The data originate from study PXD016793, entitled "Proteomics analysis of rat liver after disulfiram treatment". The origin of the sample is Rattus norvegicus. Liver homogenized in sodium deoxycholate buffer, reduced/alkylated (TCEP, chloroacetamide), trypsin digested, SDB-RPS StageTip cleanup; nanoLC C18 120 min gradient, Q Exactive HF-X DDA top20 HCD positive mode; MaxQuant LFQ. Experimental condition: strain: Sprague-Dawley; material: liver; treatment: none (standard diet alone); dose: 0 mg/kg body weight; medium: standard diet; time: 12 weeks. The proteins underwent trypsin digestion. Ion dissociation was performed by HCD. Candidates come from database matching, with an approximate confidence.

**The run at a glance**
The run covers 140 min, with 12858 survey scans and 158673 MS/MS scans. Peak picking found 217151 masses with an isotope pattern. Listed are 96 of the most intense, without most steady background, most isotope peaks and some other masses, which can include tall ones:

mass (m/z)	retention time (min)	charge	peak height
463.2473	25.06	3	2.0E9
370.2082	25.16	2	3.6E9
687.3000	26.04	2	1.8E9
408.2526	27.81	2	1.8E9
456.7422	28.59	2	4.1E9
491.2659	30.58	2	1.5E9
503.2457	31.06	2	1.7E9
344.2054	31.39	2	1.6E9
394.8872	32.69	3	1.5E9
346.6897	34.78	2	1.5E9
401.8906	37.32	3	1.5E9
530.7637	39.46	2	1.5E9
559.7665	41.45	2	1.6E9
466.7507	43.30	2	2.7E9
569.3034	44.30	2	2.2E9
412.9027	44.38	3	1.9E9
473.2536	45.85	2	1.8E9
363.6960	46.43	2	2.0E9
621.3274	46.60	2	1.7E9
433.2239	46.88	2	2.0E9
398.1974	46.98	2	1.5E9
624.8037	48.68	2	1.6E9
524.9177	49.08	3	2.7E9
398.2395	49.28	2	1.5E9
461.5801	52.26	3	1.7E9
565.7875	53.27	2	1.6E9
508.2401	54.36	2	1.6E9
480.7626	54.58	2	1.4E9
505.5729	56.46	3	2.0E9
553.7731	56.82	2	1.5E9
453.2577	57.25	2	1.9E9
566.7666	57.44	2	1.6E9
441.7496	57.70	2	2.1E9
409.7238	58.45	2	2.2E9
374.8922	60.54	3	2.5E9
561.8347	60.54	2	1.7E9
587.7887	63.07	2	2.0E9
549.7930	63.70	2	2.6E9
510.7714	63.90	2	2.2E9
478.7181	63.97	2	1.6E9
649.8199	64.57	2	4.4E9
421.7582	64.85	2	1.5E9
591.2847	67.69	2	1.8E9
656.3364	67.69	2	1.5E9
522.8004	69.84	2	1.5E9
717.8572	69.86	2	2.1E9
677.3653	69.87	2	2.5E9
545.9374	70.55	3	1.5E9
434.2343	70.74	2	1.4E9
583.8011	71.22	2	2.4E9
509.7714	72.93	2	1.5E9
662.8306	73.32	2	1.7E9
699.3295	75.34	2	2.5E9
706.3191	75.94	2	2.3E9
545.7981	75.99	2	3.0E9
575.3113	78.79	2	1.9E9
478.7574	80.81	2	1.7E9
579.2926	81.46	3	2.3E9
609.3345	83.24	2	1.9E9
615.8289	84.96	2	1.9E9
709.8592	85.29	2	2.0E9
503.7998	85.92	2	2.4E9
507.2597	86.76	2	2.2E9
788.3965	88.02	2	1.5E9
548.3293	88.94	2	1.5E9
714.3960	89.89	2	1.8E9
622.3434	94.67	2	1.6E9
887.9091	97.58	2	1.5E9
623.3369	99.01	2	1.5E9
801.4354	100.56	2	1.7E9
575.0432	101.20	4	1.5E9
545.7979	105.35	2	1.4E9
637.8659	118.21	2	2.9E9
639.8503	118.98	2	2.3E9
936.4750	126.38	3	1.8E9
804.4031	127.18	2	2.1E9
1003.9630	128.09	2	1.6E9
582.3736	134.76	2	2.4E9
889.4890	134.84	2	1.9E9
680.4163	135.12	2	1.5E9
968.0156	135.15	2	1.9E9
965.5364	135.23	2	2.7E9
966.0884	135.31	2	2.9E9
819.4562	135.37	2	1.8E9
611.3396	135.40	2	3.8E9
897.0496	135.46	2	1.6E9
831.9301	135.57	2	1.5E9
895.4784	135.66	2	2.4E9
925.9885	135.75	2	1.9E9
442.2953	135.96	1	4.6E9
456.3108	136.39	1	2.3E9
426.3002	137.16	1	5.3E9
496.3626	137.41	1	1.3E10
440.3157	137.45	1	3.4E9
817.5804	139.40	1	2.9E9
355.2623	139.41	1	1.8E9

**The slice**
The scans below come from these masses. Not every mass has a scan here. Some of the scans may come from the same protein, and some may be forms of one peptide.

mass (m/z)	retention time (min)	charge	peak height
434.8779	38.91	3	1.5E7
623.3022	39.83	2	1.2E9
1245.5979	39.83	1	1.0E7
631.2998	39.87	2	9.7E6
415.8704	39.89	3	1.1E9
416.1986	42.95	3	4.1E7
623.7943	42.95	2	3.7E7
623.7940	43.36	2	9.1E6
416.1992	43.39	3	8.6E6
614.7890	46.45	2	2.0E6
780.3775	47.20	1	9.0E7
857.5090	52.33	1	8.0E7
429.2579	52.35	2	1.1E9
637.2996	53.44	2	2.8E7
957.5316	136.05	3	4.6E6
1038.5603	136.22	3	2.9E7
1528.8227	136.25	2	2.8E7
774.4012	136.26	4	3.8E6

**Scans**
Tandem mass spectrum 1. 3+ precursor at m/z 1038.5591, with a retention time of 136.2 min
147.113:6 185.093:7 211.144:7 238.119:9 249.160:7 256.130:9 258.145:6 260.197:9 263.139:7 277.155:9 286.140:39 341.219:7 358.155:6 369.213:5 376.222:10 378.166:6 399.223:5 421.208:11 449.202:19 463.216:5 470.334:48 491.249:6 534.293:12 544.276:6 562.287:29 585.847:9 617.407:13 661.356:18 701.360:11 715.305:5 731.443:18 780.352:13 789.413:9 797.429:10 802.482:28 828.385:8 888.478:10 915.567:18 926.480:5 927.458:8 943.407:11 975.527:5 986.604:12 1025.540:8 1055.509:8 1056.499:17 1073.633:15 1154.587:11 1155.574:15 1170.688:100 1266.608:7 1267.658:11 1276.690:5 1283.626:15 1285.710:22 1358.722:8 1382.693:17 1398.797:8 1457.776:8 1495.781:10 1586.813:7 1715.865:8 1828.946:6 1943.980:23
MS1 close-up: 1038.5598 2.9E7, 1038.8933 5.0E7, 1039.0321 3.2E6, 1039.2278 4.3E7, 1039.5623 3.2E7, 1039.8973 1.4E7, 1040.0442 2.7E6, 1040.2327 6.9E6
Plausible peptides:
* ADVYLVQVLYH(cam)VEELDPSALANFPLLK (0.90)
Source protein: Glutathione S-transferase alpha-3 (Gsta3, P04904)
Assignments: {"y1": 147.113, "internal-PS": 185.093, "internal-PL": 211.144, "internal-PSA-H2O": 238.119, "internal-YL-CO": 249.160, "internal-PSA": 256.130, "a3": 258.145, "y2": 260.197, "internal-VY": 263.139, "internal-YL": 277.155, "b3": 286.140, "internal-LVQ": 341.219, "internal-PSAL": 369.213, "internal-VYL": 376.222, "internal-DVY": 378.166, "a4": 421.208, "b4": 449.202, "y4": 470.334, "internal-DVYL": 491.249, "a5": 534.293, "b5-H2O": 544.276, "b5": 562.287, "y11++": 585.847, "y5": 617.407, "b6": 661.356, "y6": 731.443, "b7": 789.413, "y7": 802.482, "b8": 888.478, "y8": 915.567, "y17++": 975.527, "y9": 986.604, "y10": 1073.633, "y11": 1170.688, "y22++": 1276.690, "y12": 1285.710, "b11": 1358.722, "y13": 1398.797, "b12": 1457.776, "b13": 1586.813, "b14": 1715.865, "b15": 1828.946, "b16": 1943.980}

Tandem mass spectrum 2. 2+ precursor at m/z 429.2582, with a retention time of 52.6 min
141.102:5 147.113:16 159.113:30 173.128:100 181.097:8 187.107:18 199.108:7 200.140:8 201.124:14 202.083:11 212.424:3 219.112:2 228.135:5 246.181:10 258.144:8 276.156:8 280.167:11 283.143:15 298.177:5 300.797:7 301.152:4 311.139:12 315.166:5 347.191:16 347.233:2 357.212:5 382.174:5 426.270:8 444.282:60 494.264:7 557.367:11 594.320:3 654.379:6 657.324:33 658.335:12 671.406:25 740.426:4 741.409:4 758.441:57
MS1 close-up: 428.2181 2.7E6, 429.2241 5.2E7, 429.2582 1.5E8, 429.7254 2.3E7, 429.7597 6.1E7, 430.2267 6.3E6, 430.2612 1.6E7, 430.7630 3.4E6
Plausible peptides:
* VSNLPTVK (0.99)
Source protein: Glutathione S-transferase alpha-3 (Gsta3, P04904) (or a close relative)
Assignments: {"y1": 147.113, "a2": 159.113, "internal-TV-CO": 173.128, "internal-PT-H2O": 181.097, "b2": 187.107, "internal-PT": 199.108, "internal-NL-CO": 200.140, "internal-TV": 201.124, "internal-SN": 202.083, "internal-NL": 228.135, "y2": 246.181, "internal-PTV-H2O": 280.167, "b3-H2O": 283.143, "internal-PTV": 298.177, "b3": 301.152, "internal-SNL": 315.166, "y3": 347.233, "y4-H2O": 426.270, "y4": 444.282, "b5-NH3": 494.264, "y5": 557.367, "b6-H2O": 594.320, "y6-NH3": 654.379, "y6": 671.406, "y7-H2O": 740.426, "y7-NH3": 741.409, "y7": 758.441}

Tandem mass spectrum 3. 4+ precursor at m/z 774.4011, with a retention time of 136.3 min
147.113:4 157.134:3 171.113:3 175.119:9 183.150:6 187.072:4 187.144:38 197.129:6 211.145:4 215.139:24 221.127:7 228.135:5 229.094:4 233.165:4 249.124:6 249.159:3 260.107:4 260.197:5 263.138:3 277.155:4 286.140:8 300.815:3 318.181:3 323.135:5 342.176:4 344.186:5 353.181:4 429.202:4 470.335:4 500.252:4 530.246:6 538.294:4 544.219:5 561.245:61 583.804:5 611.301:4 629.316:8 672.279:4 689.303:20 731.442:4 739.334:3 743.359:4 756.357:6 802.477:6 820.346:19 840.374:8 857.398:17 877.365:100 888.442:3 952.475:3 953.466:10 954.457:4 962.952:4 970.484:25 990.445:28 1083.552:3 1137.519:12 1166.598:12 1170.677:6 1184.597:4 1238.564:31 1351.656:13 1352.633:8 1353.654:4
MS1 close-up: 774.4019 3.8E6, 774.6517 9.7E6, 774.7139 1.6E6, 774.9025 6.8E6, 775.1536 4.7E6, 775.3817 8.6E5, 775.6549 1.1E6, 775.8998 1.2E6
Plausible peptides:
* ADVYLVQVLYHVEELDPSALANFPLLK with a calcium ion in place of two protons (+37.947 Da) (unlocalised) (0.40)
* another sequence or form (0.60)
Source protein: Glutathione S-transferase alpha-3 (Gsta3, P04904), if the peptide is right
Assignments: {"y1": 147.113, "b2": 187.072, "y3++": 187.144, "y2": 260.197, "b3": 286.140, "y4": 470.335, "y6": 731.442, "y7": 802.477, "b14-NH3++": 840.374, "y16-H2O++": 888.442, "b16++": 962.952, "y11": 1170.677, "b24-H2O++": 1352.633}

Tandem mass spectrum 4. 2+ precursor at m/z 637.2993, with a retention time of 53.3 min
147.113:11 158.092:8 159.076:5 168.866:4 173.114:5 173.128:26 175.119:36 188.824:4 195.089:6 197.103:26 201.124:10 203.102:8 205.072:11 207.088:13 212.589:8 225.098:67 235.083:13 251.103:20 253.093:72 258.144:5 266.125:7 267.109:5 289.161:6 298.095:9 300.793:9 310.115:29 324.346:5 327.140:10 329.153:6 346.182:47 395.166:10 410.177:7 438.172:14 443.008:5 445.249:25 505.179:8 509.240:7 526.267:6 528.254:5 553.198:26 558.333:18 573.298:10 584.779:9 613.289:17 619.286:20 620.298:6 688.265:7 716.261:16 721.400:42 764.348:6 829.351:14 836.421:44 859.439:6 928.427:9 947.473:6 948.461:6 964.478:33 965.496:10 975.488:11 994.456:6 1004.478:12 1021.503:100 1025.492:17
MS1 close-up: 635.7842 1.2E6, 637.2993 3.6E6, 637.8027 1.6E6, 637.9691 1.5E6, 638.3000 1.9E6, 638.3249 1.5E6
Plausible peptides:
* (fo)-SHGQDYLVGNR (0.85)
* another sequence or form (0.15)
Source protein: Glutathione S-transferase alpha-3 (Gsta3, P04904) (or a close relative)
Assignments: {"y1-NH3": 158.092, "y1": 175.119, "internal-HG": 195.089, "a2": 225.098, "b2-H2O": 235.083, "b2": 253.093, "y2": 289.161, "b3": 310.115, "y3-NH3": 329.153, "y3": 346.182, "a4": 410.177, "b4": 438.172, "y4": 445.249, "b5": 553.198, "y5": 558.333, "a6": 688.265, "b6": 716.261, "y6": 721.400, "b7": 829.351, "y7": 836.421, "b8": 928.427, "y8-NH3": 947.473, "y8": 964.478, "y9-NH3": 1004.478, "y9": 1021.503}

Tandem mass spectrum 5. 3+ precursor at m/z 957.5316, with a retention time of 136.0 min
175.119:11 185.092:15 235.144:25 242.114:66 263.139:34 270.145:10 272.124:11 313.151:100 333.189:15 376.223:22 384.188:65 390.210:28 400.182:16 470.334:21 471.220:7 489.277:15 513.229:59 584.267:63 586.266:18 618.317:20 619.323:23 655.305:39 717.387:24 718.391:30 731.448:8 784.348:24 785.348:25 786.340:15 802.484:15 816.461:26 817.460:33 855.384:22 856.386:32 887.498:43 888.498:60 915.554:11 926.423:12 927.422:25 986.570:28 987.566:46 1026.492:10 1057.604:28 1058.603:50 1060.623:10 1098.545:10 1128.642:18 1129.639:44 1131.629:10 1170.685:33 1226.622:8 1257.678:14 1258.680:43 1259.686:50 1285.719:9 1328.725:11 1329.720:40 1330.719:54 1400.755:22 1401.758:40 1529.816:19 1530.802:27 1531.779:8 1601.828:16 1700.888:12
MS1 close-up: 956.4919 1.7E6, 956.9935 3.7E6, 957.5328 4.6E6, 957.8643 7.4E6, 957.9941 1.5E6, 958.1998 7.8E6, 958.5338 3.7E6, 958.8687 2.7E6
Against scan 1, this peptide measures about 243.08 Da lighter. Recurring here: scan 1's y4, y6, y7, y8, y11 and y12. Shifted by that mass: scan 1's b16 to 1700.888 (b14 here).
Plausible peptides:
* VYLVQVLYHVEELDPSALANFPLLK (0.90)
Source protein: Glutathione S-transferase alpha-3 (Gsta3, P04904)
Assignments: {"a2": 235.144, "b2": 263.139, "b3": 376.223, "y4": 470.334, "y6": 731.448, "y7": 802.484, "y8": 915.554, "y11": 1170.685, "y12": 1285.719, "b14": 1700.888}

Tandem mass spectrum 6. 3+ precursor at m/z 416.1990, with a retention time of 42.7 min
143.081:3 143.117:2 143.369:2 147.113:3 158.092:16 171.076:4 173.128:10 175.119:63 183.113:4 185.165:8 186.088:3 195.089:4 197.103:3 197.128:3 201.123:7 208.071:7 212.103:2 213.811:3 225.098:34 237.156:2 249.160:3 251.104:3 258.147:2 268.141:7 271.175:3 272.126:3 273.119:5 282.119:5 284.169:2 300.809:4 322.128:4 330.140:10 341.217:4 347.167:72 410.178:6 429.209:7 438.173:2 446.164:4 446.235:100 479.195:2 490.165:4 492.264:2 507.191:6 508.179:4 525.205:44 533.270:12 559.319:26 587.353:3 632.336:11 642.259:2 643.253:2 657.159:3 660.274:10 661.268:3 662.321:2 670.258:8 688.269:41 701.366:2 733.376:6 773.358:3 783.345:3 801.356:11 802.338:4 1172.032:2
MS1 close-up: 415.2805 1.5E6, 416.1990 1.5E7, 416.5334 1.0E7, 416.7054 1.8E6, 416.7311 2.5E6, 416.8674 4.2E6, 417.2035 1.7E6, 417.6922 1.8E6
Plausible peptides:
* SHGQDYLVGN(deam)R (0.99)
Source protein: Glutathione S-transferase alpha-3 (Gsta3, P04904) (or a close relative)
Assignments: {"y1-NH3": 158.092, "y1": 175.119, "internal-GQ": 186.088, "internal-HG": 195.089, "a2": 197.103, "b2": 225.098, "internal-VGN(deam)": 272.126, "y2-NH3": 273.119, "b3": 282.119, "y3-NH3": 330.140, "y3": 347.167, "b4": 410.178, "y4-NH3": 429.209, "internal-HGQD": 438.173, "y4": 446.235, "b5-H2O": 507.191, "b5-NH3": 508.179, "b5": 525.205, "y5": 559.319, "a6": 660.274, "b6-H2O": 670.258, "b6": 688.269, "a7": 773.358, "b7-H2O": 783.345, "b7": 801.356}

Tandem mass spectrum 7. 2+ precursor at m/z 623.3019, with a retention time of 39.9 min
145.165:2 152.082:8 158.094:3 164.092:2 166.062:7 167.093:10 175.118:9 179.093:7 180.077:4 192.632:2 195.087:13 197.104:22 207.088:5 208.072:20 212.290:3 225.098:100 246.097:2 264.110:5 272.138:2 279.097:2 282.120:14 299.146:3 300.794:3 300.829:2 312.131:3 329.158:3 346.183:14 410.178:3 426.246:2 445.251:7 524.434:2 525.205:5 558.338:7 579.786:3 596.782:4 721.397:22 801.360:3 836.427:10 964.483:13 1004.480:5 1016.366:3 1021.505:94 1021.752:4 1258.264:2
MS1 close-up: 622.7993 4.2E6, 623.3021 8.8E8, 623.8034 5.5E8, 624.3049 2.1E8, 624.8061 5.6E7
Relative to scan 6, the neutral mass is about 0.99 Da lighter. Shared peaks include that scan's b2, b3, b4, b5 and y1. Shifted by that mass: that scan's y3 to 346.183, y4 to 445.251, y5 to 558.338.
Plausible peptides:
* SHGQDYLVGNR (0.99)
Source protein: Glutathione S-transferase alpha-3 (Gsta3, P04904) (or a close relative)
Assignments: {"y1-NH3": 158.094, "internal-HG-CO": 167.093, "y1": 175.118, "internal-HG": 195.087, "a2": 197.104, "b2-H2O": 207.088, "b2": 225.098, "b3-H2O": 264.110, "y2-NH3": 272.138, "internal-DY": 279.097, "b3": 282.120, "y3-NH3": 329.158, "y3": 346.183, "b4": 410.178, "y4": 445.251, "b5": 525.205, "y5": 558.338, "y10++": 579.786, "y6": 721.397, "y7": 836.427, "y8": 964.483, "y9-NH3": 1004.480, "y9": 1021.505}

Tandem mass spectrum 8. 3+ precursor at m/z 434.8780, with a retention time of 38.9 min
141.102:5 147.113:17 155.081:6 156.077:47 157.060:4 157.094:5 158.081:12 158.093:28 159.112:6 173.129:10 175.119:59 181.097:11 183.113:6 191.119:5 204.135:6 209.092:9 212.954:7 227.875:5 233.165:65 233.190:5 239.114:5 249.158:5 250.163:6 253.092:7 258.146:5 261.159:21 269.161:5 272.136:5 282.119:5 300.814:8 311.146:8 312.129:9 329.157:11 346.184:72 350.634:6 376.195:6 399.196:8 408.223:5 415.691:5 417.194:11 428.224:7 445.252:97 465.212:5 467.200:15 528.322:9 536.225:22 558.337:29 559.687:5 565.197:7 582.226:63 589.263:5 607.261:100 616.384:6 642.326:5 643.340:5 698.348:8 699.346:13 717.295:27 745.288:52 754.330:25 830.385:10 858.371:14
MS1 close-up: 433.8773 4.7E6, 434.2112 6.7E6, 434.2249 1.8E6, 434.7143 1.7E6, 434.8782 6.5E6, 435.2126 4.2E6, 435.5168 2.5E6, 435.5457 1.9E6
Plausible peptides:
* SH(cam)GQDYLVGNR (0.45)
* (cam)-SHGQDYLVGNR (0.30)
* another sequence or form (0.25)
Source protein: Glutathione S-transferase alpha-3 (Gsta3, P04904) (or a close relative), if the peptide is right
Assignments, assuming the first: {"y1-NH3": 158.093, "y1": 175.119, "y2-NH3": 272.136, "b2": 282.119, "a3": 311.146, "y3-NH3": 329.157, "y3": 346.184, "y4-NH3": 428.224, "y4": 445.252, "b4": 467.200, "y5": 558.337, "b5-NH3": 565.197, "b5": 582.226, "a6": 717.295, "b6": 745.288, "a7": 830.385, "b7": 858.371}

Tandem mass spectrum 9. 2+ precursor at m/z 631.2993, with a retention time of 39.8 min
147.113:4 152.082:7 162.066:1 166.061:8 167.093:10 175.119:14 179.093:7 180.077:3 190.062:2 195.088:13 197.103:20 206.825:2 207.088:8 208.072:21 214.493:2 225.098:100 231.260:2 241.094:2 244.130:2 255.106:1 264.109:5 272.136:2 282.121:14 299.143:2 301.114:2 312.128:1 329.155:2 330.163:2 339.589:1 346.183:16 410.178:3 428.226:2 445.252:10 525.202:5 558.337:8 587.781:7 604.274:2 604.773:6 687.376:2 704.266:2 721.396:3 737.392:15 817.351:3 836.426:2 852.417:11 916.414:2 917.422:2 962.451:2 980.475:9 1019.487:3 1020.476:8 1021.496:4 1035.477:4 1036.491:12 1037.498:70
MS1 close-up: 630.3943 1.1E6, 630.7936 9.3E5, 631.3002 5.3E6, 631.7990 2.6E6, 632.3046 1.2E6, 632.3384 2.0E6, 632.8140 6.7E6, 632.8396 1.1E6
Plausible peptides: unassigned

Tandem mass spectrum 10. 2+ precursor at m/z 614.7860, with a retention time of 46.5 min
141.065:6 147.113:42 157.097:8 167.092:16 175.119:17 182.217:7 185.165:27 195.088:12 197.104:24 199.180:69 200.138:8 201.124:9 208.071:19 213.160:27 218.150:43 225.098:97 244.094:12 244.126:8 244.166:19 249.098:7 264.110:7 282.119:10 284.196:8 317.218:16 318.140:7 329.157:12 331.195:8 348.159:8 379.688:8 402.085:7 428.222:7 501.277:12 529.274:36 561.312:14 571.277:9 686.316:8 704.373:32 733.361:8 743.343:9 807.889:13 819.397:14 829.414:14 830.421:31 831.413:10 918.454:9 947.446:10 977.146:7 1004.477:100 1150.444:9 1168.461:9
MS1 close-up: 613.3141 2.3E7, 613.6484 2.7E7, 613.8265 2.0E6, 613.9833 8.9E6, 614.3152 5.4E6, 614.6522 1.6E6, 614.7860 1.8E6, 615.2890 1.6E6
Compared with scan 7, this peptide measures about 17.03 Da lighter. The peaks in common include scan 7's b2, b3 and y1. Shifted by that mass: scan 7's y3 to 329.157, y4 to 428.222, y6 to 704.373, y7 to 819.397, y8 to 947.446.
Plausible peptides:
* SHGQDYLVGN(-nh3)R (0.70)
* another sequence or form (0.30)
Source protein: Glutathione S-transferase alpha-3 (Gsta3, P04904) (or a close relative), if the peptide is right
Assignments: {"y1": 175.119, "a2": 197.104, "b2": 225.098, "b3-H2O": 264.110, "b3": 282.119, "y3": 329.157, "y4": 428.222, "y10++": 571.277, "y6": 704.373, "y7": 819.397, "y8": 947.446, "y9": 1004.477}

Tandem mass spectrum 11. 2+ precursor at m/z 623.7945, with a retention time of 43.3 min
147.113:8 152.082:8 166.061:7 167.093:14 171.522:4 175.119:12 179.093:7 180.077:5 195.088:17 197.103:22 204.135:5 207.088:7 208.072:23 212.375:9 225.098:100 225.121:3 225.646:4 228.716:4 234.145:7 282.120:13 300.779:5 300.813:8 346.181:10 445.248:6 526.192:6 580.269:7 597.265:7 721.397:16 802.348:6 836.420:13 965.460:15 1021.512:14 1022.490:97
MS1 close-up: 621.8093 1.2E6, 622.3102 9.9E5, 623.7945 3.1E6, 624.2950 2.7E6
The same neutral mass as scan 6, at another charge. A modification may sit on another residue here, which would move the fragments between the two sites. Shared peaks include scan 6's b2, b3 and y1.
Plausible peptides:
* SHGQ(deam)DYLVGNR (0.99)
Source protein: Glutathione S-transferase alpha-3 (Gsta3, P04904) (or a close relative)
Assignments: {"internal-HG-CO": 167.093, "y1": 175.119, "internal-HG": 195.088, "a2": 197.103, "b2-H2O": 207.088, "b2": 225.098, "b3": 282.120, "y3": 346.181, "y4": 445.248, "b5": 526.192, "y10++": 580.269, "y6": 721.397, "b7": 802.348, "y7": 836.420, "y8": 965.460, "y9": 1022.490}

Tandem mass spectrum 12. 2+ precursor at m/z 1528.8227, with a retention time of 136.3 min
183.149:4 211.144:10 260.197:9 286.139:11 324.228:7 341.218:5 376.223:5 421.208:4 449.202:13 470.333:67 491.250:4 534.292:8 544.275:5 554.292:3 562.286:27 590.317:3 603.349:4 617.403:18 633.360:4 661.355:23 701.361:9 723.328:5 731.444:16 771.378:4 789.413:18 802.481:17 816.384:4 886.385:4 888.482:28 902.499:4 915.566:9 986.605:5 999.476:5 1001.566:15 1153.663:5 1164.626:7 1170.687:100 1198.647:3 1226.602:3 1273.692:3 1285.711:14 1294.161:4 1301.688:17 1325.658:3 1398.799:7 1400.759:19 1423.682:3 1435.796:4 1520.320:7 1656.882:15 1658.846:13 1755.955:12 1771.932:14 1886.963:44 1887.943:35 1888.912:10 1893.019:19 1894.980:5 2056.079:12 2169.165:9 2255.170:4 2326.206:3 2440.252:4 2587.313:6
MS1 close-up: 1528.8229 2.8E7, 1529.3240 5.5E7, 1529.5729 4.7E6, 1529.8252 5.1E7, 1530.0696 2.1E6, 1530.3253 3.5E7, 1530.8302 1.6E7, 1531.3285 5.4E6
Against scan 1, this peptide measures about 57.02 Da lighter. Recurring here: that scan's y5, y6, y7, y8, y9, y11, y12 and y13. Shifted by that mass: scan 1's b11 to 1301.688, b12 to 1400.759, b14 to 1658.846, b15 to 1771.932, b16 to 1886.963.
Plausible peptides:
* ADVYLVQVLYHVEELDPSALANFPLLK (0.99)
Source protein: Glutathione S-transferase alpha-3 (Gsta3, P04904)
Assignments: {"internal-PL-CO": 183.149, "internal-PL": 211.144, "y2": 260.197, "b3": 286.139, "internal-PLL": 324.228, "internal-LVQ": 341.218, "internal-VYL": 376.223, "a4": 421.208, "b4": 449.202, "y4": 470.333, "internal-DVYL": 491.250, "a5": 534.292, "b5-H2O": 544.275, "internal-PSALAN": 554.292, "b5": 562.286, "y5": 617.403, "a6": 633.360, "b6": 661.355, "y6": 731.444, "b7": 789.413, "y7": 802.481, "b8": 888.482, "y8": 915.566, "y9": 986.605, "b9": 1001.566, "y11-NH3": 1153.663, "b10": 1164.626, "y11": 1170.687, "y21++": 1198.647, "a11": 1273.692, "y12": 1285.711, "b23++": 1294.161, "b11": 1301.688, "y13": 1398.799, "b12": 1400.759, "y25++": 1435.796, "p-NH3++": 1520.320, "y15": 1656.882, "b14": 1658.846, "y16": 1755.955, "b15": 1771.932, "b16": 1886.963, "y17": 1893.019, "y18": 2056.079, "y19": 2169.165, "b20": 2255.170, "b21": 2326.206, "b22": 2440.252, "b23": 2587.313}

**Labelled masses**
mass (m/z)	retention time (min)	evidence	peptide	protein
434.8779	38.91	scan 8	SH(cam)GQDYLVGNR (only a guess)	Gsta3 (or a close relative), if the peptide is right
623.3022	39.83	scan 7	SHGQDYLVGNR	Gsta3 (or a close relative)
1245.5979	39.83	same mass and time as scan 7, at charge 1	SHGQDYLVGNR	Gsta3 (or a close relative)
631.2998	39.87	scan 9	not assigned	-
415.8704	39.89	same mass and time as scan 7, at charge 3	SHGQDYLVGNR	Gsta3 (or a close relative)
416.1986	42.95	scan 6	SHGQDYLVGN(deam)R	Gsta3 (or a close relative)
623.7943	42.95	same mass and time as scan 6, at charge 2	SHGQDYLVGN(deam)R	Gsta3 (or a close relative)
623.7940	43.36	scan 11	SHGQ(deam)DYLVGNR	Gsta3 (or a close relative)
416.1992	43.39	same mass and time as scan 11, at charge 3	SHGQ(deam)DYLVGNR	Gsta3 (or a close relative)
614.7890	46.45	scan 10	SHGQDYLVGN(-nh3)R (uncertain)	Gsta3 (or a close relative), if the peptide is right
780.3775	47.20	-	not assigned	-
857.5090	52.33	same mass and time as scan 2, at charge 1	VSNLPTVK	Gsta3 (or a close relative)
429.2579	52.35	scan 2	VSNLPTVK	Gsta3 (or a close relative)
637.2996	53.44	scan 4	(fo)-SHGQDYLVGNR	Gsta3 (or a close relative)
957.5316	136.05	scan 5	VYLVQVLYHVEELDPSALANFPLLK	Gsta3
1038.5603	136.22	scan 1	ADVYLVQVLYH(cam)VEELDPSALANFPLLK	Gsta3
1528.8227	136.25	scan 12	ADVYLVQVLYHVEELDPSALANFPLLK	Gsta3
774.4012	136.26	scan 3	ADVYLVQVLYHVEELDPSALANFPLLK, carrying a calcium ion in place of two protons (+37.947 Da) at an undetermined site (only a guess)	Gsta3, if the peptide is right

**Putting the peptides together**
- Scans 1, 2, 4, 5, 6, 7, 11 and 12: 4 peptides of Glutathione S-transferase alpha-3 (Gsta3, P04904). These scans cover residues 142-152, 156-182 and 188-195 of its 221 residues. 2 of the peptides could also come from a close relative. Scans 3, 8 and 10 may belong here too.